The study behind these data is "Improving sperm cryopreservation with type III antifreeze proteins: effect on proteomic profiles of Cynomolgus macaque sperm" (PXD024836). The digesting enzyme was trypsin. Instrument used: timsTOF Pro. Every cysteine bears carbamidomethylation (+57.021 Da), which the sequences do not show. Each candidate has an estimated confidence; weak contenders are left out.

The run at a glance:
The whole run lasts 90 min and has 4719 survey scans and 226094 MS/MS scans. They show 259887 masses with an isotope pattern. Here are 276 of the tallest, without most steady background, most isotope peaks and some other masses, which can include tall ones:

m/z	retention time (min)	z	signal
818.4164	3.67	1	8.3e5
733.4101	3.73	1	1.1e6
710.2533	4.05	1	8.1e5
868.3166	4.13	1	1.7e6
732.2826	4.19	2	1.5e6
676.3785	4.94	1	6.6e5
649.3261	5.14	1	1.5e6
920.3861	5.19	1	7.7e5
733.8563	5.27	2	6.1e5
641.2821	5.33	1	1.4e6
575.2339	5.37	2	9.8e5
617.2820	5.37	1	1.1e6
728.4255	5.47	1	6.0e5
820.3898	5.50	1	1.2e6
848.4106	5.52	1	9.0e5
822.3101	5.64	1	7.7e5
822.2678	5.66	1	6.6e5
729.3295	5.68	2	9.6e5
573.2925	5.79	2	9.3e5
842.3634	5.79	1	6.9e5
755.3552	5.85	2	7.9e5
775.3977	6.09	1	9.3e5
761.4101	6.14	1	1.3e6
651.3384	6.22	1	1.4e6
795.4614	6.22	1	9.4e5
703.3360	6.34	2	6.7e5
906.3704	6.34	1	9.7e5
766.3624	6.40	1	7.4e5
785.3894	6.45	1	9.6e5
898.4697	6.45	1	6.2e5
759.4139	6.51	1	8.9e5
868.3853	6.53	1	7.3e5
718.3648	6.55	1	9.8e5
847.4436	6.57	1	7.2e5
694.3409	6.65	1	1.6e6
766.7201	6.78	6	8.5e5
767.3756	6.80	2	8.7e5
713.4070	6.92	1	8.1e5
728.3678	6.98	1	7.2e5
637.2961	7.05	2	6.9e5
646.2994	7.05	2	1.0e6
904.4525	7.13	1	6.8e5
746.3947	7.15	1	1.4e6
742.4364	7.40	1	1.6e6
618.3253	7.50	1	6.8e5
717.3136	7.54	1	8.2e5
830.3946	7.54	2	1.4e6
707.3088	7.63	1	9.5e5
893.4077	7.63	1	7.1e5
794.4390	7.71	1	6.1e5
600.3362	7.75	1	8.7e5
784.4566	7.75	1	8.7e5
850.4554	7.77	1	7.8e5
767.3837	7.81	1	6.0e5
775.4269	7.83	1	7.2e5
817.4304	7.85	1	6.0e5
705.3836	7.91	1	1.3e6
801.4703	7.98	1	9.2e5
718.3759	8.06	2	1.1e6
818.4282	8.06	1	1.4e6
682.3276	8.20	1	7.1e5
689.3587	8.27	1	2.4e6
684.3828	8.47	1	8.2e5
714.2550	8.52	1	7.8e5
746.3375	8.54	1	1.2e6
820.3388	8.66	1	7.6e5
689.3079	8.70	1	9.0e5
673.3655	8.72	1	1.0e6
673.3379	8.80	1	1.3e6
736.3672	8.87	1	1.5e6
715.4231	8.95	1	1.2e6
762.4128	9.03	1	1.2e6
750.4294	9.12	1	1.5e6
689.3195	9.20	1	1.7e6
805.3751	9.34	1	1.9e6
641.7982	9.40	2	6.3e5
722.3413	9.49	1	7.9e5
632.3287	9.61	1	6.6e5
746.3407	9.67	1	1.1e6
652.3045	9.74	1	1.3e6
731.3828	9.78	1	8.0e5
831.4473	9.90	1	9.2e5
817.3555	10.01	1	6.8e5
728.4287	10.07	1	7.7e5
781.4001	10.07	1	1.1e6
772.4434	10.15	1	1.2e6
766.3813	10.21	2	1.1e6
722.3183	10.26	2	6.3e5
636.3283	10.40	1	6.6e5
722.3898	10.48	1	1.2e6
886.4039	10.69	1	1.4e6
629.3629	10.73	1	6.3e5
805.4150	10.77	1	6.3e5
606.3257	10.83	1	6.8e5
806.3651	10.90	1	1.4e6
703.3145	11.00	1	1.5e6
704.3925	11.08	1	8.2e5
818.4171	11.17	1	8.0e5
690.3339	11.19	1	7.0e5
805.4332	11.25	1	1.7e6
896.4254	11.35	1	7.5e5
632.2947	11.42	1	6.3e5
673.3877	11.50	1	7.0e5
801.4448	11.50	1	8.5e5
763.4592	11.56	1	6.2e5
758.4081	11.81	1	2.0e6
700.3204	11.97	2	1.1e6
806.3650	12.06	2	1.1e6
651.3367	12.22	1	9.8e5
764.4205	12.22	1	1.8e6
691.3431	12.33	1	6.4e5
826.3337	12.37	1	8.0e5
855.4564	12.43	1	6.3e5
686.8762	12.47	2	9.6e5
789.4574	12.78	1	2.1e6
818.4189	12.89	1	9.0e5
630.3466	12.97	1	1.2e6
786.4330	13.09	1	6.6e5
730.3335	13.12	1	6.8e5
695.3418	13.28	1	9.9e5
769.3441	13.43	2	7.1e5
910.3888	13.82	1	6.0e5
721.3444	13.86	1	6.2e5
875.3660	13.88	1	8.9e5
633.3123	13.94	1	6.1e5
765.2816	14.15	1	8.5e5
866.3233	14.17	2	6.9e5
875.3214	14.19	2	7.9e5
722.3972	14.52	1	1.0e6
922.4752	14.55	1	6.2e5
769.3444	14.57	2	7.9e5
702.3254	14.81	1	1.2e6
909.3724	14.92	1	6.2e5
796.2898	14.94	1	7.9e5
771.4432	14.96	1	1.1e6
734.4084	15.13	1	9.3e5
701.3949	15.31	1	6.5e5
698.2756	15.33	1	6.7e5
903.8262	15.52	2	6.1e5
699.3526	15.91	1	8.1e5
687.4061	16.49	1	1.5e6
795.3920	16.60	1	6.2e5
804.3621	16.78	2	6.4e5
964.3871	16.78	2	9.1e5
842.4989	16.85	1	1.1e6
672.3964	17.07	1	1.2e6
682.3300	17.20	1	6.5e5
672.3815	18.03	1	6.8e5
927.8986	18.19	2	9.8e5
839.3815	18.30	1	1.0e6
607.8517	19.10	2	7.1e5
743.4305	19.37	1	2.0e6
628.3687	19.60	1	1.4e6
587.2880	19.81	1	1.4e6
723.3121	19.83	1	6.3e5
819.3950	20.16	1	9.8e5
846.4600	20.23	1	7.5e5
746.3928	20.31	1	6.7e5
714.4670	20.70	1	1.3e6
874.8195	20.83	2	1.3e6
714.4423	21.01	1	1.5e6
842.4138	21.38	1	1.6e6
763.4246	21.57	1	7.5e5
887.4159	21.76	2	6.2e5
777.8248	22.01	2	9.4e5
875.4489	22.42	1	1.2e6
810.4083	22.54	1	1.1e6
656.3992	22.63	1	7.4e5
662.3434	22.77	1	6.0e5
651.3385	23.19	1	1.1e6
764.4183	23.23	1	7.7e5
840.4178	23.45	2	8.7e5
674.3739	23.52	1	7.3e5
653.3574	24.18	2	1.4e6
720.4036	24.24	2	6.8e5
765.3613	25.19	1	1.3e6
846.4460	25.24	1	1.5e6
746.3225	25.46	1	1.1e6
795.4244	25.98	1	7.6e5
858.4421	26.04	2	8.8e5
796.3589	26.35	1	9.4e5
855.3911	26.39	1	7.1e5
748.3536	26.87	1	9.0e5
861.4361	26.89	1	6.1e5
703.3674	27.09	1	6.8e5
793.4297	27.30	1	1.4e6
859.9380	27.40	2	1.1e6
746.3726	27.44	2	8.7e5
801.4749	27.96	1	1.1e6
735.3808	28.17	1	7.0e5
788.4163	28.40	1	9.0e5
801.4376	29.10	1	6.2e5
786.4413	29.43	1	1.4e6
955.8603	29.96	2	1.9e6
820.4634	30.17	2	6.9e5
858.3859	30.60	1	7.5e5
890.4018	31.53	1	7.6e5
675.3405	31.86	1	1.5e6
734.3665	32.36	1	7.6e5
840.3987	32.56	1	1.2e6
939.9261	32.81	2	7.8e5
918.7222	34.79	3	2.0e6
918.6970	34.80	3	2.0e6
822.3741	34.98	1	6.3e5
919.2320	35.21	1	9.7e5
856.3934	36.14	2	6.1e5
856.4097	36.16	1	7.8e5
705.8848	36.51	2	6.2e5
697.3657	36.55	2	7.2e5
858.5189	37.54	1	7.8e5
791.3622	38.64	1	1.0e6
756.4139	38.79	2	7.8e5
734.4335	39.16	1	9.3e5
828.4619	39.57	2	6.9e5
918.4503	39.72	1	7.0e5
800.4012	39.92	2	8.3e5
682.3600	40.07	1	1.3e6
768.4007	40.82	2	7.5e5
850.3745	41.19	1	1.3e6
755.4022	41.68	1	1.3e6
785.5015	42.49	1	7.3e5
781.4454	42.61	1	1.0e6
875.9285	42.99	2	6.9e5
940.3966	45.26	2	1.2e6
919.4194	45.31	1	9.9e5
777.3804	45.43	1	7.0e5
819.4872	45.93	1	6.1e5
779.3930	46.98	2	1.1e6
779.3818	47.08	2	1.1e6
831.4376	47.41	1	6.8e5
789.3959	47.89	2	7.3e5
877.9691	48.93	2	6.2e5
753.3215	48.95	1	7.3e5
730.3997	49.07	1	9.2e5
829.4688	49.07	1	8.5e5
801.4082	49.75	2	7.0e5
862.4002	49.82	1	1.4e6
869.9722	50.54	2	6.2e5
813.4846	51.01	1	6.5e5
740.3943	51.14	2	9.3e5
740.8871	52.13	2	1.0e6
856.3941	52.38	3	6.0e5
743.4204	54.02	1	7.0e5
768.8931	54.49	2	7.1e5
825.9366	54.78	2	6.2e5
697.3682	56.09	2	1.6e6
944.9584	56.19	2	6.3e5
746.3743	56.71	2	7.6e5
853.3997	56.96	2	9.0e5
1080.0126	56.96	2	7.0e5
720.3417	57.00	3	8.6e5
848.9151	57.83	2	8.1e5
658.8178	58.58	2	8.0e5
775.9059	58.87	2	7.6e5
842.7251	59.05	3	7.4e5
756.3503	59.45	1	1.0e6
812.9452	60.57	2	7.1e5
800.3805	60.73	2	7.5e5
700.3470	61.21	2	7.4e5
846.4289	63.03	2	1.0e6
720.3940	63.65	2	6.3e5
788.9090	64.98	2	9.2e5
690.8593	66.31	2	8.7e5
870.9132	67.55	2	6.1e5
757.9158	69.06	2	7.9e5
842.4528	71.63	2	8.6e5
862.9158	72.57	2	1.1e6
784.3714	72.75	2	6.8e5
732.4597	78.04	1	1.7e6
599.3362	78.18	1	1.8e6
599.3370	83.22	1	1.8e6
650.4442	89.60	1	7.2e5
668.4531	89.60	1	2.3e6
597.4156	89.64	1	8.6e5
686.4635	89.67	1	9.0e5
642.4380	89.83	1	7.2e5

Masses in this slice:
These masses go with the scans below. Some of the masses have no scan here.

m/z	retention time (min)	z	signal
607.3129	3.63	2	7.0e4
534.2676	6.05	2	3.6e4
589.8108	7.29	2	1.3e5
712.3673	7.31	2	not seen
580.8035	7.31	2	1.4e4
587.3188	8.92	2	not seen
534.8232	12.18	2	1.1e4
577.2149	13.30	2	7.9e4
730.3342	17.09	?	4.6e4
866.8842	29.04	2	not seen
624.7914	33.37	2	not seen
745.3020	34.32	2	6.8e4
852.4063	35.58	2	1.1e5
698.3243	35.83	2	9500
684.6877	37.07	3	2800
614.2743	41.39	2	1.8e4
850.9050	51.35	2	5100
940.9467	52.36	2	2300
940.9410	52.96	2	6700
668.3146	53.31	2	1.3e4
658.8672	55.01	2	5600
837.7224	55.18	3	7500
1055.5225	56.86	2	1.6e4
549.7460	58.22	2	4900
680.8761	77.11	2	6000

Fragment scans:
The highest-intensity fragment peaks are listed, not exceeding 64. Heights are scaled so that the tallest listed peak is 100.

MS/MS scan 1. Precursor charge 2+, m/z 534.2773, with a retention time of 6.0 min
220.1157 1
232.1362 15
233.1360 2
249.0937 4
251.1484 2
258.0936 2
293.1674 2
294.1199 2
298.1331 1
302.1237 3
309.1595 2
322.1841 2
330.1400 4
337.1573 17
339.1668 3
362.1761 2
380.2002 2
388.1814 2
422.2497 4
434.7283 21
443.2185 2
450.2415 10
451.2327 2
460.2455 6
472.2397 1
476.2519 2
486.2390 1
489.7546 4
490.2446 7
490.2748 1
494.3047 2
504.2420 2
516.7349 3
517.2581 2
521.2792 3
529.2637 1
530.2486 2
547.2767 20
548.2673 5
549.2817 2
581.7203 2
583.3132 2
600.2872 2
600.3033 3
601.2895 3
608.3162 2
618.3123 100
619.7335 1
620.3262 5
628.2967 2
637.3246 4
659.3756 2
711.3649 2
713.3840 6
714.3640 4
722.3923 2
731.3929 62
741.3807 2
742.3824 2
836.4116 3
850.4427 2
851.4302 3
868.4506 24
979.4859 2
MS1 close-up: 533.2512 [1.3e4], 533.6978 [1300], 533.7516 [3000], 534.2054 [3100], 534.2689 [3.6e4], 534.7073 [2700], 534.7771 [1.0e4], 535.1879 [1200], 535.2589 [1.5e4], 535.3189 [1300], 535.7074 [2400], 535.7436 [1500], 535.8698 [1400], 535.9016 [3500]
Suggested sequence: AQHIASIDGR
Match confidence: high
Annotated peaks: 232.1362 -> y2, 251.1484 -> HI internal, 309.1595 -> a3, 322.1841 -> HIA internal, 330.1400 -> y3-NH3, 337.1573 -> b3, 434.7283 -> y8++, 443.2185 -> y4-NH3, 450.2415 -> b4, 460.2455 -> y4, 489.7546 -> y9-H2O++, 490.2446 -> y9-NH3++, 504.2420 -> b5-NH3, 521.2792 -> b5, 529.2637 -> y5-H2O, 530.2486 -> y5-NH3, 547.2767 -> y5, 600.3033 -> y6-H2O, 601.2895 -> y6-NH3, 608.3162 -> b6, 618.3123 -> y6, 713.3840 -> y7-H2O, 714.3640 -> y7-NH3, 731.3929 -> y7, 836.4116 -> b8, 850.4427 -> y8-H2O, 851.4302 -> y8-NH3, 868.4506 -> y8, 979.4859 -> y9-NH3

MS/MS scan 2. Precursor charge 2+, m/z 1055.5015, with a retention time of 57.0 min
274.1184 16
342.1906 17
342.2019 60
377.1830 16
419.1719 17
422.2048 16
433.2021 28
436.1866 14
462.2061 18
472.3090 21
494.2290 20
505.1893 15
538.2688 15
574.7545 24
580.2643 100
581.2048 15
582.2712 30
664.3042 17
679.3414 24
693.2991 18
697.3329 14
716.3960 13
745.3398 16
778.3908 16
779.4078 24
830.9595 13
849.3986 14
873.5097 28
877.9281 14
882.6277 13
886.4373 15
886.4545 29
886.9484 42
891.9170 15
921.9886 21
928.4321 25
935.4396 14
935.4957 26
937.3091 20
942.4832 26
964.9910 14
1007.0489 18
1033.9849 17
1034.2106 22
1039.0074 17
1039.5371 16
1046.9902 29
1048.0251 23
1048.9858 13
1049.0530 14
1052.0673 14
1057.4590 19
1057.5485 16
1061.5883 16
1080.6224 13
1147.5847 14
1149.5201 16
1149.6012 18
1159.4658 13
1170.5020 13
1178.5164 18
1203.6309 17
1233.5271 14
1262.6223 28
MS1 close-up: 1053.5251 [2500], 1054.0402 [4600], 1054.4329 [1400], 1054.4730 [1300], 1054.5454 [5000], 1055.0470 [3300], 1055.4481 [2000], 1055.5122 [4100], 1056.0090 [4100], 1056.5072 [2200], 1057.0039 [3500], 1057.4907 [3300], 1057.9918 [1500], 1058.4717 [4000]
Suggested sequence: GM(+15.99)SLNLESDNVGVVVFGNDK
Match confidence: fairly high
Annotated peaks: 433.2021 -> y4, 580.2643 -> y5, 679.3414 -> y6, 778.3908 -> y7, 1046.9902 -> p-NH3++, 1147.5847 -> y11, 1159.4658 -> b11-NH3, 1233.5271 -> b12, 1262.6223 -> y12

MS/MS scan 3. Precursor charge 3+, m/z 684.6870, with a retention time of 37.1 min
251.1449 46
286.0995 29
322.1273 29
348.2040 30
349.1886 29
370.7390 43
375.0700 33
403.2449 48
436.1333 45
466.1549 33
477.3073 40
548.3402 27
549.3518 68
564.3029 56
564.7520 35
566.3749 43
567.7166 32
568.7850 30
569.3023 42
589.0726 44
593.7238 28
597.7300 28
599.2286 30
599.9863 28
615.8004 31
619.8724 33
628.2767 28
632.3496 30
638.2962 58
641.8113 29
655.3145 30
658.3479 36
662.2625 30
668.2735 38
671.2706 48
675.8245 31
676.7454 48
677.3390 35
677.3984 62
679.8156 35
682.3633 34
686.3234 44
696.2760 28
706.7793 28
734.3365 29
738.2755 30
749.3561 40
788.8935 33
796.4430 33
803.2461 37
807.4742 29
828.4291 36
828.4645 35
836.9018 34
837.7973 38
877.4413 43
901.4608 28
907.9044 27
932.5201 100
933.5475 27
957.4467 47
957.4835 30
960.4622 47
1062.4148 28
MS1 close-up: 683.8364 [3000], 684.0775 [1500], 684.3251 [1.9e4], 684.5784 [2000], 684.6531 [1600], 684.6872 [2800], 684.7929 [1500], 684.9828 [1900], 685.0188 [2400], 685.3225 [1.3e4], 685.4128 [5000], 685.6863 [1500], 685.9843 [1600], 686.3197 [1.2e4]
Suggested sequence: LHILAQQQYEQLTHAMK
Match confidence: fairly high
Annotated peaks: 251.1449 -> b2, 349.1886 -> y3, 477.3073 -> b4, 615.8004 -> y10-H2O++, 679.8156 -> y11-H2O++, 682.3633 -> y6-H2O, 828.4291 -> y7, 901.4608 -> y15++, 932.5201 -> b8, 957.4835 -> y8

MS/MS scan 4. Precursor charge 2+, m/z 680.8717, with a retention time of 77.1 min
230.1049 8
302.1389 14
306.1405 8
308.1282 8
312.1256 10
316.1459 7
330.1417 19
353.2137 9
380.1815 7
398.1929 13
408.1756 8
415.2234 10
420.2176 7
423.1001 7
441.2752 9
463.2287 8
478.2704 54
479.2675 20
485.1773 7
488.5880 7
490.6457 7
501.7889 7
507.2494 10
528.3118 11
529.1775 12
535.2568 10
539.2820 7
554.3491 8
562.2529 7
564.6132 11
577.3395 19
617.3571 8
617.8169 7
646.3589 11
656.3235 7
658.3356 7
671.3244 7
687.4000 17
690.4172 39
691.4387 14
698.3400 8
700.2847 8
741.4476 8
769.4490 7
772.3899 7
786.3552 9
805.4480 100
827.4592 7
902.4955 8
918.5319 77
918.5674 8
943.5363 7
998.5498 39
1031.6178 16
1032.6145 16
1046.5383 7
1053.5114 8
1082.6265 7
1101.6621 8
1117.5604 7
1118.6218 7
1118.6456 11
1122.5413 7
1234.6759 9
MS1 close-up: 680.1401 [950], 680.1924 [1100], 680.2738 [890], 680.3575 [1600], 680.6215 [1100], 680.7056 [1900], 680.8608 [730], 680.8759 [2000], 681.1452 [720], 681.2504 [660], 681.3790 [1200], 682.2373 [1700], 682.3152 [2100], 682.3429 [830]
Suggested sequence: GANSLLDLVVFGR
Match confidence: high
Annotated peaks: 312.1256 -> b4-H2O, 330.1417 -> b4, 478.2704 -> y4, 539.2820 -> b6-NH3, 577.3395 -> y5, 671.3244 -> b7, 690.4172 -> y6, 805.4480 -> y7, 918.5319 -> y8, 1031.6178 -> y9, 1032.6145 -> y9 13C, 1118.6456 -> y10

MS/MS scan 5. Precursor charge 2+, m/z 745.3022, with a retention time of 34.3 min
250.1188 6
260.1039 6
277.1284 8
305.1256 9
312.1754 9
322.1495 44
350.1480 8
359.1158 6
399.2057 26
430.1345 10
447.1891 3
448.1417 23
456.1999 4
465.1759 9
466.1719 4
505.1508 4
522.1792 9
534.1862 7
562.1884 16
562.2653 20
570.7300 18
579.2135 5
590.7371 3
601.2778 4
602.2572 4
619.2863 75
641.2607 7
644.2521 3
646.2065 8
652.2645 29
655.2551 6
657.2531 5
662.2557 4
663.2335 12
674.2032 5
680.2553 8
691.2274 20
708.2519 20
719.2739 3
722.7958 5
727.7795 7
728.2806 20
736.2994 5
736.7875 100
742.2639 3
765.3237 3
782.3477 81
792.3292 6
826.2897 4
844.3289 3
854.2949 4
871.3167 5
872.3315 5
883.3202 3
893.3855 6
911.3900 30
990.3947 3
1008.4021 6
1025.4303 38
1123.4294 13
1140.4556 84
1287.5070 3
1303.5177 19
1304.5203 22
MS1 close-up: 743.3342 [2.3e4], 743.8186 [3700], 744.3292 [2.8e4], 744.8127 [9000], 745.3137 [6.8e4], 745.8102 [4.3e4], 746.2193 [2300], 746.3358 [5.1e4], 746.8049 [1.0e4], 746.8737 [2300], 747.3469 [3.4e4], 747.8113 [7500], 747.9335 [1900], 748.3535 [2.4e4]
Suggested sequence: WYDNEYGYSHR
Match confidence: high
Annotated peaks: 312.1754 -> y2, 322.1495 -> a2, 350.1480 -> b2, 359.1158 -> DNE internal, 399.2057 -> y3, 447.1891 -> y7-H2O++, 456.1999 -> y7++, 465.1759 -> b3, 522.1792 -> YDNE internal, 562.1884 -> b4-NH3, 562.2653 -> y4, 570.7300 -> y9++, 579.2135 -> b4, 601.2778 -> y5-H2O, 602.2572 -> y5-NH3, 619.2863 -> y5, 652.2645 -> y10++, 680.2553 -> a5, 691.2274 -> b5-NH3, 708.2519 -> b5, 736.2994 -> p-H2O++, 736.7875 -> p-NH3++, 765.3237 -> y6-NH3, 782.3477 -> y6, 854.2949 -> b6-NH3, 871.3167 -> b6, 893.3855 -> y7-H2O, 911.3900 -> y7, 1008.4021 -> y8-NH3, 1025.4303 -> y8, 1123.4294 -> y9-NH3, 1140.4556 -> y9, 1303.5177 -> y10, 1304.5203 -> y10 13C

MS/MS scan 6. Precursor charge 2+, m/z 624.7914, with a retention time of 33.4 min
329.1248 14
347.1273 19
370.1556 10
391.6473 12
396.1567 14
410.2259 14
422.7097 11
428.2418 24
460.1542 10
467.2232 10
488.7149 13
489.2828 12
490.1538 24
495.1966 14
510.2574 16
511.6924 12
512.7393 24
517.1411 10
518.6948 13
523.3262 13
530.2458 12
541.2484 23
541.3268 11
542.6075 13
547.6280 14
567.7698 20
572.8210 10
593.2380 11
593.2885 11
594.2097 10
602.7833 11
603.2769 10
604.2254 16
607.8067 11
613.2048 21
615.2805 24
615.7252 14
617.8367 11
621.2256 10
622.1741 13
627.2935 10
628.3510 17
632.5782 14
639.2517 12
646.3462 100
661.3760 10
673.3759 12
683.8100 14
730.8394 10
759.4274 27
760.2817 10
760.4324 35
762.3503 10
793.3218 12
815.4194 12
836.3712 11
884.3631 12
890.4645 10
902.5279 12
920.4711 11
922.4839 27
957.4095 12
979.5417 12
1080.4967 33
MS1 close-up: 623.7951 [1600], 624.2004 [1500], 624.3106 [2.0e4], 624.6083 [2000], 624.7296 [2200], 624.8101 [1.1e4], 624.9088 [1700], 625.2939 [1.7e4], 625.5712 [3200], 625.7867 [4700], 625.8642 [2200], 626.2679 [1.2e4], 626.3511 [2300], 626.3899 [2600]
Suggested sequence: PACEYSLPSPK
Match confidence: medium
Annotated peaks: 329.1248 -> b3, 428.2418 -> y4, 523.3262 -> y5-H2O, 541.3268 -> y5, 621.2256 -> b5, 628.3510 -> y6, 920.4711 -> y8, 1080.4967 -> y9

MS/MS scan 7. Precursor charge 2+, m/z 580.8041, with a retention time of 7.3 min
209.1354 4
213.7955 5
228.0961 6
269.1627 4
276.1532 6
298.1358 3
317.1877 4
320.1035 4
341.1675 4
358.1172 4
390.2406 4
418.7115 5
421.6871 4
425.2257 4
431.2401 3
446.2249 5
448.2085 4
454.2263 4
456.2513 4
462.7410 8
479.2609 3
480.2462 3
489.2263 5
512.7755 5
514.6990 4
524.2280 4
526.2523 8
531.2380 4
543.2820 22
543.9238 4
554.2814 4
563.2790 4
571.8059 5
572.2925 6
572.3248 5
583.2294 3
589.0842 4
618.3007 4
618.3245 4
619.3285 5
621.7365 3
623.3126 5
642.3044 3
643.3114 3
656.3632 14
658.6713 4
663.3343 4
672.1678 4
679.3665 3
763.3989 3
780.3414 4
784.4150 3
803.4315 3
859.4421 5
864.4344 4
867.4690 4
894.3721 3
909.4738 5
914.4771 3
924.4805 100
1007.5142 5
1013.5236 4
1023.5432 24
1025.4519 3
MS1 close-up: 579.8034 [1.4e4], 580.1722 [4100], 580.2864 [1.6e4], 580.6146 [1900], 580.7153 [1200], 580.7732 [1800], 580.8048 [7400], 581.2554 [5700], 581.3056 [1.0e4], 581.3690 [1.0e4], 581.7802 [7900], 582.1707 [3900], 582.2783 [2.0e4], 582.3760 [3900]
Suggested sequence: HVGT(-18.01)QLPEAAR
Match confidence: fairly high
Annotated peaks: 209.1354 -> a2, 298.1358 -> PEA internal, 317.1877 -> y3, 425.2257 -> y8-H2O++, 446.2249 -> y4, 454.2263 -> y9-NH3++, 462.7410 -> y9++, 526.2523 -> y5-NH3, 543.2820 -> y5, 571.8059 -> p-H2O++, 572.2925 -> p-NH3++, 618.3245 -> b6, 656.3632 -> y6, 784.4150 -> y7, 867.4690 -> y8, 924.4805 -> y9, 1023.5432 -> y10

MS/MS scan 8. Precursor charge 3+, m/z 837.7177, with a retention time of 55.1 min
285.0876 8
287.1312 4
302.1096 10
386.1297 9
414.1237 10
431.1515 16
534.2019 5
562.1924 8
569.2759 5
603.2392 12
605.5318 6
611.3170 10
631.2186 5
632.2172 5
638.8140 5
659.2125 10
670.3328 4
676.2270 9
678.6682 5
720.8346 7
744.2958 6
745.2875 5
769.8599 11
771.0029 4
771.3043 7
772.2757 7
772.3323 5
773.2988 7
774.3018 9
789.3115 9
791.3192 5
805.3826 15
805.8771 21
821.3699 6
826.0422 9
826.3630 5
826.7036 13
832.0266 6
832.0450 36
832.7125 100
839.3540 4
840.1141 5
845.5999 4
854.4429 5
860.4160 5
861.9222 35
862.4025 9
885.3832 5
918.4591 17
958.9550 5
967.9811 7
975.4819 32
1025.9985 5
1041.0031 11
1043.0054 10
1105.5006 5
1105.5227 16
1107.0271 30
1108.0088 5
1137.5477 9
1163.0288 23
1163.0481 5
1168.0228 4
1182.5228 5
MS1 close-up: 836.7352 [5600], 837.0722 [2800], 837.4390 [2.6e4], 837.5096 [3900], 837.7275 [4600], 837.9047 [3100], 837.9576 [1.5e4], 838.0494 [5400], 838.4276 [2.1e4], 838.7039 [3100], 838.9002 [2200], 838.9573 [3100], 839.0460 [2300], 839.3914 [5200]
Suggested sequence: WDEMNILATYHPADKDYGLMK
Match confidence: high
Annotated peaks: 302.1096 -> b2, 431.1515 -> b3, 562.1924 -> b4, 569.2759 -> y10++, 611.3170 -> y5, 659.2125 -> b5-NH3, 676.2270 -> b5, 769.8599 -> y13++, 771.3043 -> b6-H2O, 789.3115 -> b6, 805.3826 -> y14++, 805.8771 -> y14++ 13C, 832.0450 -> p-NH3+++, 854.4429 -> y7, 861.9222 -> y15++, 885.3832 -> b7-NH3, 918.4591 -> y16++, 975.4819 -> y17++, 1041.0031 -> y18++, 1105.5227 -> y19++, 1137.5477 -> y10, 1163.0481 -> y20++

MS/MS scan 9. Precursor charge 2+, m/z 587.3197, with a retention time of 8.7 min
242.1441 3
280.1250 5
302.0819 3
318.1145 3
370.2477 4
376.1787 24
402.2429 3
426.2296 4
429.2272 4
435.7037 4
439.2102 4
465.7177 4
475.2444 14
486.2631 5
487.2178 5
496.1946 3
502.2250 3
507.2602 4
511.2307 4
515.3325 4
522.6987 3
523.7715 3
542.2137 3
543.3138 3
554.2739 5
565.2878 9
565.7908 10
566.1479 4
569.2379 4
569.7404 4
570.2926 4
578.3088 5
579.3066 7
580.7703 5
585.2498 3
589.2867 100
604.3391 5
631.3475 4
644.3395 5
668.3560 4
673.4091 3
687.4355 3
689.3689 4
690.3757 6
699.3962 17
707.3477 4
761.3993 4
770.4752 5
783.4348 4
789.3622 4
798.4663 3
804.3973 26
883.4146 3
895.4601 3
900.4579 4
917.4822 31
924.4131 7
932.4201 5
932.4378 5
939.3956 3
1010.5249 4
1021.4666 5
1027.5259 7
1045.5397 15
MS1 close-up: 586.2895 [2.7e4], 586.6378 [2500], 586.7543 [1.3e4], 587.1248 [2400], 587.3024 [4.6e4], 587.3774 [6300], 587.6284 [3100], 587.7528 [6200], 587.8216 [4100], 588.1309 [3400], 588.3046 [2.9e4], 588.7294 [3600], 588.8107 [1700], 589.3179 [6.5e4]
Suggested sequence: KQLDTLVNDK
Match confidence: high
Annotated peaks: 376.1787 -> y3, 429.2272 -> DTLV internal, 475.2444 -> y4, 578.3088 -> p-H2O++, 689.3689 -> y6, 699.3962 -> b6, 798.4663 -> b7, 804.3973 -> y7, 900.4579 -> y8-NH3, 917.4822 -> y8, 1027.5259 -> b9, 1045.5397 -> y9

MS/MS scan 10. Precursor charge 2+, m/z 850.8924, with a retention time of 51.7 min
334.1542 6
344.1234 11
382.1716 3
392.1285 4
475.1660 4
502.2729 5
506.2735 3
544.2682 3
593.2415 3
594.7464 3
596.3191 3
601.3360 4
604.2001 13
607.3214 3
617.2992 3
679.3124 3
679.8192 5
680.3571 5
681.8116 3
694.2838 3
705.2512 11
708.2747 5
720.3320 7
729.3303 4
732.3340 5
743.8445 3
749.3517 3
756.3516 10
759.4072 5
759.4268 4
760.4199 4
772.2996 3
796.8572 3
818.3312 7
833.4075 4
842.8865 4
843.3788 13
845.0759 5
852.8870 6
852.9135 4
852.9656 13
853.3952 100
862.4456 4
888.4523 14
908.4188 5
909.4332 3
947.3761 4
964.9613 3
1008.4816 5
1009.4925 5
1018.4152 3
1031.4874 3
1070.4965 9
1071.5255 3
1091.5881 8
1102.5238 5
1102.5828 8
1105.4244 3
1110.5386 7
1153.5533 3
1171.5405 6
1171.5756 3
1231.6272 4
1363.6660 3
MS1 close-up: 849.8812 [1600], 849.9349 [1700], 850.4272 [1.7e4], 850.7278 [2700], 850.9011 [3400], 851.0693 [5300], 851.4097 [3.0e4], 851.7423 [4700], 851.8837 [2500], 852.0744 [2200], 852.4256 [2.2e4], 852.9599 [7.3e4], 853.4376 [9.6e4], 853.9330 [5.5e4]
Suggested sequence: MMESLTNDVYDAALK
Match confidence: low
Annotated peaks: 392.1285 -> b3, 680.3571 -> y6, 1008.4816 -> y9, 1009.4925 -> y9 13C

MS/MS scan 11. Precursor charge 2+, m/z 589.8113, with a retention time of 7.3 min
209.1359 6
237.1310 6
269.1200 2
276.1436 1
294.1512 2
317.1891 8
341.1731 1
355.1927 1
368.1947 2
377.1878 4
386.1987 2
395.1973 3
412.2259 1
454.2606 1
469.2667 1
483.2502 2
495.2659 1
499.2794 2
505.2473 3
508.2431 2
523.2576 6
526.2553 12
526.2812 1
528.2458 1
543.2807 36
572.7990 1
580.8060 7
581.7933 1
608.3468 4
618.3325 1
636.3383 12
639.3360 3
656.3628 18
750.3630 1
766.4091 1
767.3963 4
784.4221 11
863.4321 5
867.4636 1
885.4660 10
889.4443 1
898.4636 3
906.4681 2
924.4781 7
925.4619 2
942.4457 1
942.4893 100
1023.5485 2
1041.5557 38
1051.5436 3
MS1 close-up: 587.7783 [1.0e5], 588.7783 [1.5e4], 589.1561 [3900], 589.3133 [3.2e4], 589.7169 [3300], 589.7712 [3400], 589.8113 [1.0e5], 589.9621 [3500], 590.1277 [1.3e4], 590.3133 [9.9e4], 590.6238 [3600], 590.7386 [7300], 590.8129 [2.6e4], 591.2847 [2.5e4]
Against scan 7, the neutral mass is about 18.01 Da heavier. The peaks in common include scan 7's y3, y5, y6 and y7. Shifted by that mass: that scan's b6 to 636.3383, y8 to 885.4660, y9 to 942.4893, y10 to 1041.5557.
Suggested sequence: HVGTQLPEAAR
Match confidence: high
Annotated peaks: 209.1359 -> a2, 237.1310 -> b2, 276.1436 -> b3-H2O, 294.1512 -> b3, 317.1891 -> y3, 377.1878 -> b4-H2O, 386.1987 -> VGTQ internal, 395.1973 -> b4, 505.2473 -> b5-H2O, 523.2576 -> b5, 526.2553 -> y5-NH3, 543.2807 -> y5, 580.8060 -> p-H2O++, 608.3468 -> a6, 618.3325 -> b6-H2O, 636.3383 -> b6, 639.3360 -> y6-NH3, 656.3628 -> y6, 766.4091 -> y7-H2O, 767.3963 -> y7-NH3, 784.4221 -> y7, 867.4636 -> y8-H2O, 885.4660 -> y8, 924.4781 -> y9-H2O, 925.4619 -> y9-NH3, 942.4893 -> y9, 1023.5485 -> y10-H2O, 1041.5557 -> y10

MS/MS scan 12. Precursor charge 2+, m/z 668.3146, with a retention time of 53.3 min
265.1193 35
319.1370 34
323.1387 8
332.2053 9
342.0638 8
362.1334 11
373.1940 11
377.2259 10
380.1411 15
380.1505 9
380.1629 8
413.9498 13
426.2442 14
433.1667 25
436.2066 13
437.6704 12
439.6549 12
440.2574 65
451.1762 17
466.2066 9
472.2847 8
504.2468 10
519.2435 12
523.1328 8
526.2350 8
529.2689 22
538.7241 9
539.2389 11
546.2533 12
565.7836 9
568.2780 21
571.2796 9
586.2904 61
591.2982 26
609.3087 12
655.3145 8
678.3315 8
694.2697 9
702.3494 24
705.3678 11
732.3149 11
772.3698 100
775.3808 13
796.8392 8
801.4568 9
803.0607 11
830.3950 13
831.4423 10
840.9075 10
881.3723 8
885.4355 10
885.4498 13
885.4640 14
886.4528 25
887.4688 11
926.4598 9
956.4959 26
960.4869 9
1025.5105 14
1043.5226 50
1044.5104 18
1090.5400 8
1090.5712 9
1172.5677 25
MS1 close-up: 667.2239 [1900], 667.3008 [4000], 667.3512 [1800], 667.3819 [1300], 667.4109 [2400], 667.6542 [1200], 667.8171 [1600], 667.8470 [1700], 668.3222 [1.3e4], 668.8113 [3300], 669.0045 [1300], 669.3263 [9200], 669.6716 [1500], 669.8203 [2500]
Suggested sequence: YESAIWGPLHY
Match confidence: high
Annotated peaks: 265.1193 -> a2, 319.1370 -> y2, 362.1334 -> b3-H2O, 380.1411 -> b3, 433.1667 -> b4-H2O, 451.1762 -> b4, 529.2689 -> y4, 546.2533 -> b5-H2O, 586.2904 -> y5, 732.3149 -> b6-H2O, 772.3698 -> y6, 885.4640 -> y7, 956.4959 -> y8, 1025.5105 -> y9-H2O, 1043.5226 -> y9, 1172.5677 -> y10

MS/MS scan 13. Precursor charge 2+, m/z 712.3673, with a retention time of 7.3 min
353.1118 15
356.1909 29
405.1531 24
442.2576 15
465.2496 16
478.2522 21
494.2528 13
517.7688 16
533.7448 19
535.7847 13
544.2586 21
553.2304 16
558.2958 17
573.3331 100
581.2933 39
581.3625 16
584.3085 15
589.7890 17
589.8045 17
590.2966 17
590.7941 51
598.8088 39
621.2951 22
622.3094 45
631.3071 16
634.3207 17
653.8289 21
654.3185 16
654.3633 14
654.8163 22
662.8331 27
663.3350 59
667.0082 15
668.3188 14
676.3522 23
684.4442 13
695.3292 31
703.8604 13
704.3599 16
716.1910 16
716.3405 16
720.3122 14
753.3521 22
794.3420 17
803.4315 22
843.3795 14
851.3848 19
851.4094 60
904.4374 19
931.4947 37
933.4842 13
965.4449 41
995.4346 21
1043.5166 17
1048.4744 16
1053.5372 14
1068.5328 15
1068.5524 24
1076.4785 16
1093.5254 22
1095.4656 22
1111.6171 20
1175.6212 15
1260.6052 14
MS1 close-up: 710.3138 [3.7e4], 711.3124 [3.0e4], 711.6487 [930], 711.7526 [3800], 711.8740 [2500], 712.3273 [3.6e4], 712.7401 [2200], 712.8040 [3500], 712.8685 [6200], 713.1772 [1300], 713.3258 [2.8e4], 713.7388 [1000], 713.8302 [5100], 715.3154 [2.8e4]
Suggested sequence: VQQHQMVNQALK
Match confidence: high
Annotated peaks: 356.1909 -> b3, 442.2576 -> y4-NH3, 573.3331 -> y5, 590.2966 -> y10-NH3++, 598.8088 -> y10++, 621.2951 -> b5, 654.3185 -> y11-NH3++, 654.8163 -> y11-NH3++ 13C, 662.8331 -> y11++, 703.8604 -> p-NH3++, 704.3599 -> p-NH3++ 13C, 803.4315 -> y7, 851.4094 -> b7, 931.4947 -> y8, 965.4449 -> b8, 1068.5524 -> y9, 1076.4785 -> b9-NH3, 1093.5254 -> b9, 1260.6052 -> b11-NH3

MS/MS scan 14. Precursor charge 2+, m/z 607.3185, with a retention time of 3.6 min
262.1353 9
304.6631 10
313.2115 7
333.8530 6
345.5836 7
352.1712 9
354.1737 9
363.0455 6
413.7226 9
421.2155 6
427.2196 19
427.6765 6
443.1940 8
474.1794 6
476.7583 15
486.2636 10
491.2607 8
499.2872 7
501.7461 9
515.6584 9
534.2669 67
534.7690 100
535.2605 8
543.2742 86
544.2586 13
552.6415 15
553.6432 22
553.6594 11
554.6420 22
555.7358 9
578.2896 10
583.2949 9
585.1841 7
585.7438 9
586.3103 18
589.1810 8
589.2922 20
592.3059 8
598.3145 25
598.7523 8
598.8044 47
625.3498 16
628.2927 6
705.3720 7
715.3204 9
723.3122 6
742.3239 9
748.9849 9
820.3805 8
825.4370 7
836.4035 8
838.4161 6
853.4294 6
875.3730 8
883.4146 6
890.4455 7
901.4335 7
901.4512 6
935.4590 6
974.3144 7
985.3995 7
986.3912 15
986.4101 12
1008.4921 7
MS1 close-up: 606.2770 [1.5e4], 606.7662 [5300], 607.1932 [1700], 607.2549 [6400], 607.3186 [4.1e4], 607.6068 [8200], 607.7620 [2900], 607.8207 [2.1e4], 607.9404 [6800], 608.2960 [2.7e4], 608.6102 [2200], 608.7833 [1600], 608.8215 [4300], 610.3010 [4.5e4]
Suggested sequence: RRPSQPMVDK
Match confidence: high
Annotated peaks: 262.1353 -> y2, 304.6631 -> b5-NH3++, 313.2115 -> b2, 427.2196 -> b7++, 476.7583 -> b8++, 534.2669 -> b9++, 589.2922 -> y5, 598.3145 -> p-H2O++, 598.8044 -> p-NH3++, 625.3498 -> b5, 705.3720 -> b6-NH3, 825.4370 -> a7, 836.4035 -> b7-NH3, 853.4294 -> b7, 883.4146 -> y8-H2O, 901.4512 -> y8, 935.4590 -> b8-NH3

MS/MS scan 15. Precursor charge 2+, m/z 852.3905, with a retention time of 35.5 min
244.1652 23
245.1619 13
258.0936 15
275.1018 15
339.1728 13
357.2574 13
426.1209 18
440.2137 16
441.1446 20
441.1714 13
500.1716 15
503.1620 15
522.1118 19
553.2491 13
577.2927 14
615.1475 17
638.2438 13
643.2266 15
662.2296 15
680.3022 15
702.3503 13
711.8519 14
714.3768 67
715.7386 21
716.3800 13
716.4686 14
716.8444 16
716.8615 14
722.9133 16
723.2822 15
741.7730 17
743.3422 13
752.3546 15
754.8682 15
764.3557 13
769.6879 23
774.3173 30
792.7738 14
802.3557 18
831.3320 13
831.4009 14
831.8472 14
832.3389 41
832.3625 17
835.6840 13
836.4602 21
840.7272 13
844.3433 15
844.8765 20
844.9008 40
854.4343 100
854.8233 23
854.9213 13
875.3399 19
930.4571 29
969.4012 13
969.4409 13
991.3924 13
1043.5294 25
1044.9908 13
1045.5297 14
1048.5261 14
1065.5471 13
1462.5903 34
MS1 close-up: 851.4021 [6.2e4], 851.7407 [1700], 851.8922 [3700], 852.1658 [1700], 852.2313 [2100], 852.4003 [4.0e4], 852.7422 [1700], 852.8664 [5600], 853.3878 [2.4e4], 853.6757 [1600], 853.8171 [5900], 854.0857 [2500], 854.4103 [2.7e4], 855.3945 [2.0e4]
Suggested sequence: TGDDGSQLESPMEIPK
Match confidence: medium
Annotated peaks: 244.1652 -> y2, 577.2927 -> y10-H2O++, 643.2266 -> b7-H2O, 714.3768 -> y6, 764.3557 -> y14-H2O++, 774.3173 -> b8, 930.4571 -> y8, 1043.5294 -> y9

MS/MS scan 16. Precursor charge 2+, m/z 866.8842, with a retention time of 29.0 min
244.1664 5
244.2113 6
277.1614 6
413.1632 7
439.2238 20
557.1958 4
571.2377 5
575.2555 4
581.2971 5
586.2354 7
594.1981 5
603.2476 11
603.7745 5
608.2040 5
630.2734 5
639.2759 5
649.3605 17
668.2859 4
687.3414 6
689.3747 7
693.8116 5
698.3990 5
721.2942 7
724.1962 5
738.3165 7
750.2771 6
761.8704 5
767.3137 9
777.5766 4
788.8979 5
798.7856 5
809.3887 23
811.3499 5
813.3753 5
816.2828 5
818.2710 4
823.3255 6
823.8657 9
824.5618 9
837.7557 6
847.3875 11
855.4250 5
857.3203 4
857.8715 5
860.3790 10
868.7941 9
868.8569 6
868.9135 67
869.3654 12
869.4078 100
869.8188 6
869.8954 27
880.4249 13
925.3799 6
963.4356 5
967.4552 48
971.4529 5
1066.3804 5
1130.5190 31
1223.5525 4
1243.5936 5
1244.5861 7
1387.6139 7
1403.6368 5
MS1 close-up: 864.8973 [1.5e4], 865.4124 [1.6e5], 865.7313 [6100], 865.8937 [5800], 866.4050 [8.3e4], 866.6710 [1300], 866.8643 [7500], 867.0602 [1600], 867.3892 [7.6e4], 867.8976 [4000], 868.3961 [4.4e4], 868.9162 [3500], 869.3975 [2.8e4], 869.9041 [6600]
Suggested sequence: SGGQCLYSACPIYTR
Match confidence: high
Annotated peaks: 439.2238 -> y3, 575.2555 -> a6, 603.2476 -> b6, 649.3605 -> y5, 693.8116 -> y11-NH3++, 809.3887 -> y6, 857.8715 -> p-H2O++, 880.4249 -> y7, 967.4552 -> y8, 1130.5190 -> y9, 1243.5936 -> y10, 1244.5861 -> y10 13C, 1403.6368 -> y11

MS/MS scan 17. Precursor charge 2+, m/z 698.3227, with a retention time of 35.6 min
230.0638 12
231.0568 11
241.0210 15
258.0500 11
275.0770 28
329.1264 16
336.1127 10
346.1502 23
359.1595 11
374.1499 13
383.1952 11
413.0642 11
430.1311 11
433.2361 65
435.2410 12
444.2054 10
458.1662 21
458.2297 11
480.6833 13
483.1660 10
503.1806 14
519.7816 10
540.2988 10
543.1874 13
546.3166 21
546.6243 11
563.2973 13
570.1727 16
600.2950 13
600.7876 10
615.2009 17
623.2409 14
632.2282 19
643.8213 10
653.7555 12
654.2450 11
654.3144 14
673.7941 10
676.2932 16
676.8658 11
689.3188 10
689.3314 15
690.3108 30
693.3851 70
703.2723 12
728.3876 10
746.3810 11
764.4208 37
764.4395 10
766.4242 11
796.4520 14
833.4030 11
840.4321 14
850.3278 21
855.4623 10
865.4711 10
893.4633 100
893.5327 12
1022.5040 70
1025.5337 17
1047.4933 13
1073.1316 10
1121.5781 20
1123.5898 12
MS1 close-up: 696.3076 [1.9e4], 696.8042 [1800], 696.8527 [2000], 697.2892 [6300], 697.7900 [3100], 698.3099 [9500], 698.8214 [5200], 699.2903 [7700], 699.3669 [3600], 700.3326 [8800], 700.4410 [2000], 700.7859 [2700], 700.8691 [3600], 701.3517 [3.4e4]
Suggested sequence: CNVEEAFINTAK
Match confidence: high
Annotated peaks: 258.0500 -> b2-NH3, 275.0770 -> b2, 346.1502 -> a3, 374.1499 -> b3, 433.2361 -> y4, 503.1806 -> b4, 546.3166 -> y5, 615.2009 -> b5-NH3, 632.2282 -> b5, 689.3314 -> p-H2O++, 693.3851 -> y6, 703.2723 -> b6, 764.4395 -> y7, 850.3278 -> b7, 893.4633 -> y8, 1022.5040 -> y9, 1121.5781 -> y10

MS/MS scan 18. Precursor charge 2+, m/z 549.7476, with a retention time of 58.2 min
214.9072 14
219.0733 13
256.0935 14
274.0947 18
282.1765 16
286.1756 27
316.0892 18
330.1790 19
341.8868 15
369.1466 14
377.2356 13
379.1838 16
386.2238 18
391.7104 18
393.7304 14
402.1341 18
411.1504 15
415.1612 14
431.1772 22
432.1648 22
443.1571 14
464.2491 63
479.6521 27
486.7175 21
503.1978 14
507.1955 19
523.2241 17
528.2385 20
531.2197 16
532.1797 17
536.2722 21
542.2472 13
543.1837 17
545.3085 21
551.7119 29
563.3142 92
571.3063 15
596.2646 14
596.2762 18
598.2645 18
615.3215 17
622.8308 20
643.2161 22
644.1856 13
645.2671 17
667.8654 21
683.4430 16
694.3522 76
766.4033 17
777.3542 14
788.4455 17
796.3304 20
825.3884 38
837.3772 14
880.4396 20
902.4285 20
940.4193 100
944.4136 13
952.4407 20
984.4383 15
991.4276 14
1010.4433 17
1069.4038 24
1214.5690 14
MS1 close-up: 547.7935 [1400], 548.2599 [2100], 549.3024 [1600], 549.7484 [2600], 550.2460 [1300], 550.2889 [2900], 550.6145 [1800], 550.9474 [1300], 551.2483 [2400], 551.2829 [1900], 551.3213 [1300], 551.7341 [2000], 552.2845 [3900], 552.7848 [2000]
Suggested sequence: ASDMMVSVMK
Match confidence: high
Annotated peaks: 256.0935 -> b3-H2O, 274.0947 -> b3, 464.2491 -> y4, 545.3085 -> y5-H2O, 563.3142 -> y5, 694.3522 -> y6, 825.3884 -> y7, 940.4193 -> y8

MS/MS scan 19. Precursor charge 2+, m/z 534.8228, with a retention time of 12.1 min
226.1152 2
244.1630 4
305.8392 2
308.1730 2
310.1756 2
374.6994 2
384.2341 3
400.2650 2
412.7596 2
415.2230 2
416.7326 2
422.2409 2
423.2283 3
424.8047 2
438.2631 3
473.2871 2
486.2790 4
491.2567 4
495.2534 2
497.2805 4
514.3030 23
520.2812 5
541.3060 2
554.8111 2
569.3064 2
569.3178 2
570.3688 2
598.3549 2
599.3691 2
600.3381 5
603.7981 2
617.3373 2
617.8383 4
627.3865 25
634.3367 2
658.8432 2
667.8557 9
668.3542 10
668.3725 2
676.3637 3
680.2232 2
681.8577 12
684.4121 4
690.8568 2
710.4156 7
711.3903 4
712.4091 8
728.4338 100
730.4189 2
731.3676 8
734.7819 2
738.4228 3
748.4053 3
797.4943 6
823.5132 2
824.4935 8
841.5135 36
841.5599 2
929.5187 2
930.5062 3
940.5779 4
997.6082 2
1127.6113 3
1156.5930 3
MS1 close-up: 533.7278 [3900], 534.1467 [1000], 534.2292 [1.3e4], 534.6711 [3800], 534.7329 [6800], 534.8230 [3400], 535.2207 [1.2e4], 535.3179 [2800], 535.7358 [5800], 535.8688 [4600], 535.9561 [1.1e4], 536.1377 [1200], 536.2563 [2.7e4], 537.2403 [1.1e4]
Suggested sequence: AGVITLNRPK
Match confidence: high
Annotated peaks: 244.1630 -> y2, 384.2341 -> LNR internal, 400.2650 -> y3, 497.2805 -> y4-NH3, 514.3030 -> y4, 627.3865 -> y5, 710.4156 -> y6-H2O, 728.4338 -> y6, 823.5132 -> y7-H2O, 824.4935 -> y7-NH3, 841.5135 -> y7, 940.5779 -> y8, 997.6082 -> y9

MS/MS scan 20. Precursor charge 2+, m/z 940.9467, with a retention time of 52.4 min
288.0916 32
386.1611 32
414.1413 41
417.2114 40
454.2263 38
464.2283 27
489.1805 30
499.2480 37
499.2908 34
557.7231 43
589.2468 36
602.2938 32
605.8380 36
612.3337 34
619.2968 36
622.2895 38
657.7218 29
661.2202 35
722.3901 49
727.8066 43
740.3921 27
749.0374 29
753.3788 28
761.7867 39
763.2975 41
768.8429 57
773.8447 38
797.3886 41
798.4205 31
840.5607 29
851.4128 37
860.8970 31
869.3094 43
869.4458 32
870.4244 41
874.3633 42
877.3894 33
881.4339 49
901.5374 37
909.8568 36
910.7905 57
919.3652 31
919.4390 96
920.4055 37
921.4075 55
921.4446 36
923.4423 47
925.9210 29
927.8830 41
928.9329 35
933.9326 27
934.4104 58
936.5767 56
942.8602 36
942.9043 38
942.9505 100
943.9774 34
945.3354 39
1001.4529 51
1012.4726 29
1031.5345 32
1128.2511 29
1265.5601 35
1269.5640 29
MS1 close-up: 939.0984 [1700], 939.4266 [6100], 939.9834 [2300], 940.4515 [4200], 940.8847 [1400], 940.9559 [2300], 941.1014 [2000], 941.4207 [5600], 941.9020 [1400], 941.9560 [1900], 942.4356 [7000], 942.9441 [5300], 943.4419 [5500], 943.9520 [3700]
Suggested sequence: DGNVLLQEMQIQHPTAS
Match confidence: fairly high
Annotated peaks: 386.1611 -> b4, 499.2480 -> b5, 612.3337 -> b6, 622.2895 -> y6-H2O, 722.3901 -> b7-H2O, 740.3921 -> b7, 753.3788 -> y7, 851.4128 -> b8-H2O, 869.4458 -> b8, 881.4339 -> y8, 1012.4726 -> y9, 1269.5640 -> y11

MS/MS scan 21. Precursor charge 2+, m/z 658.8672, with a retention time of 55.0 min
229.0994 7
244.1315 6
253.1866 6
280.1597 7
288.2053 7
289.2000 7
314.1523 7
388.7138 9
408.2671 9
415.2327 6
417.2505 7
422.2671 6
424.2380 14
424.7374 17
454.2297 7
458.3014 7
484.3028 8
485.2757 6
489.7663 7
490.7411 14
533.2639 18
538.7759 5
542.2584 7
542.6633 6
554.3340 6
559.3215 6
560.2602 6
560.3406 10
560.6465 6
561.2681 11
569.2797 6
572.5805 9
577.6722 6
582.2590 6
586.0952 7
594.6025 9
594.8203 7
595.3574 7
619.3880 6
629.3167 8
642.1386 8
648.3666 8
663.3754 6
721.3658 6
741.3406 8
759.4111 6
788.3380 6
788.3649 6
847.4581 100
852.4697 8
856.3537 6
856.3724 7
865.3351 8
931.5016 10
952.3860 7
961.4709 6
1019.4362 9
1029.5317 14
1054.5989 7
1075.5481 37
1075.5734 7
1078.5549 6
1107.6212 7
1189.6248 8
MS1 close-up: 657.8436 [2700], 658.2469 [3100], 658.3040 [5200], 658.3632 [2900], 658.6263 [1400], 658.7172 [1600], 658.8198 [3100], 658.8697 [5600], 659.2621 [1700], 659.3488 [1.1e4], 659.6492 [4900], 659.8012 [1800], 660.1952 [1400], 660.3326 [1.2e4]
Suggested sequence: KLPMPSLFDIR
Match confidence: high
Annotated peaks: 415.2327 -> y7-H2O++, 424.2380 -> y7++, 533.2639 -> y4-NH3, 594.8203 -> y10++, 663.3754 -> y5, 847.4581 -> y7, 961.4709 -> y8-NH3, 1029.5317 -> b9, 1075.5481 -> y9

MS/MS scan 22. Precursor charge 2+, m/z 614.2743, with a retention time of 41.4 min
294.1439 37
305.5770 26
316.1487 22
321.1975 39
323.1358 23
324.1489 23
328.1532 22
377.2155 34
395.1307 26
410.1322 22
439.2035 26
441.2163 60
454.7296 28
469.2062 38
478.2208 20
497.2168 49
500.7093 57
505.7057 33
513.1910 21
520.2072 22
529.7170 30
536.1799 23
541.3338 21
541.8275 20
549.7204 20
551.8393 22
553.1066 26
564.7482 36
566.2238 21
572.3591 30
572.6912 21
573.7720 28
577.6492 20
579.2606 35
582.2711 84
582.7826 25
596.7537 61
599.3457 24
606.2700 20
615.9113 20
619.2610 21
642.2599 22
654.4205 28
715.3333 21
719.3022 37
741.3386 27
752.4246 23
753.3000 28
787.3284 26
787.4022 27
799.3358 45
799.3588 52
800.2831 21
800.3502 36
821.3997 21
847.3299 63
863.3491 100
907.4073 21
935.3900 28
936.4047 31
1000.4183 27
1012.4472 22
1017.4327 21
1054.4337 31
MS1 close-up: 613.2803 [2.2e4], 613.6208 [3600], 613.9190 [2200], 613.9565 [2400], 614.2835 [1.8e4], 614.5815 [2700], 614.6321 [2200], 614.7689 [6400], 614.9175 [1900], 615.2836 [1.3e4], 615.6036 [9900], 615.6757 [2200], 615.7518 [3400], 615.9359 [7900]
Suggested sequence: AVGHGSYDFM(+15.99)K
Match confidence: fairly high
Annotated peaks: 294.1439 -> y2, 377.2155 -> y3-CH4SO, 441.2163 -> y3, 500.7093 -> y8++, 520.2072 -> y9-H2O++, 582.2711 -> p-CH4SO++, 719.3022 -> y5, 787.3284 -> b8, 799.3588 -> y7-CH4SO, 863.3491 -> y7, 1000.4183 -> y8, 1017.4327 -> b10-CH4SO

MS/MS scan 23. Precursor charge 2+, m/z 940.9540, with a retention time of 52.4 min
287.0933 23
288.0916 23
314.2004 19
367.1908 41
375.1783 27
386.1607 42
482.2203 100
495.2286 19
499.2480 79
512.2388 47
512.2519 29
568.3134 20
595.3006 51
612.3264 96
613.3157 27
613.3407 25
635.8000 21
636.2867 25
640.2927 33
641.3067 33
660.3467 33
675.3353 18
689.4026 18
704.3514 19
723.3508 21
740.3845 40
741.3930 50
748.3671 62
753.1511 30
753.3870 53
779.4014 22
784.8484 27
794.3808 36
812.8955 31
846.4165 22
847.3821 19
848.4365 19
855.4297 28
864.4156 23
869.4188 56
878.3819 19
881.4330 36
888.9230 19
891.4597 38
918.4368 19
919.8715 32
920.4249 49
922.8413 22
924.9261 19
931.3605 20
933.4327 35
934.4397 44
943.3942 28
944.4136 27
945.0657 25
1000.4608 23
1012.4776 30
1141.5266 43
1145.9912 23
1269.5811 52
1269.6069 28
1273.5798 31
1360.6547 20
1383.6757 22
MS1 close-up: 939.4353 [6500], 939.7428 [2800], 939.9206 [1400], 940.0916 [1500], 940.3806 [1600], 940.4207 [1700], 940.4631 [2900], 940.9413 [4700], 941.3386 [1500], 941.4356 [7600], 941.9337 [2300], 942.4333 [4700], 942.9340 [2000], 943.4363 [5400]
Same precursor as scan 20 and at about the same time. The peaks in common include scan 20's b4, b5, b6, b7, y7, y8, y9 and y11.
Suggested sequence: DGNVLLQEMQIQHPTAS
Match confidence: high
Annotated peaks: 287.0933 -> b3, 375.1783 -> y4, 386.1607 -> b4, 482.2203 -> b5-NH3, 499.2480 -> b5, 512.2519 -> y5, 595.3006 -> b6-NH3, 612.3264 -> b6, 640.2927 -> y6, 723.3508 -> b7-NH3, 740.3845 -> b7, 748.3671 -> y13++, 753.3870 -> y7, 846.4165 -> y15-NH3++, 864.4156 -> y8-NH3, 869.4188 -> b8, 881.4330 -> y8, 1000.4608 -> b9, 1012.4776 -> y9, 1141.5266 -> y10, 1269.5811 -> y11

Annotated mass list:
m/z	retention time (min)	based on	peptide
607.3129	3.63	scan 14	RRPSQPMVDK
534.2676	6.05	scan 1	AQHIASIDGR
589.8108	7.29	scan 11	HVGTQLPEAAR
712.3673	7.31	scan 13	VQQHQMVNQALK
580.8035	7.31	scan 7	HVGT(-18.01)QLPEAAR
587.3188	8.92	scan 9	KQLDTLVNDK
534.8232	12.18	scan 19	AGVITLNRPK
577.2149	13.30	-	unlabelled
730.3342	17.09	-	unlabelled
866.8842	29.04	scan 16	SGGQCLYSACPIYTR
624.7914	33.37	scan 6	PACEYSLPSPK (uncertain)
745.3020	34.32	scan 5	WYDNEYGYSHR
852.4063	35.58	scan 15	TGDDGSQLESPMEIPK (uncertain)
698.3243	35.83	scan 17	CNVEEAFINTAK
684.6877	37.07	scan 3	LHILAQQQYEQLTHAMK
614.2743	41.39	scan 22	AVGHGSYDFM(+15.99)K
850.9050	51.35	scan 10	MMESLTNDVYDAALK (only a guess)
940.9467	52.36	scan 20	DGNVLLQEMQIQHPTAS
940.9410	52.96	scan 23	DGNVLLQEMQIQHPTAS
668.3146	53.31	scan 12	YESAIWGPLHY
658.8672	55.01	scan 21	KLPMPSLFDIR
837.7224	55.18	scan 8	WDEMNILATYHPADKDYGLMK
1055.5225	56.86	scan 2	GM(+15.99)SLNLESDNVGVVVFGNDK
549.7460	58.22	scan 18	ASDMMVSVMK
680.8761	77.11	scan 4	GANSLLDLVVFGR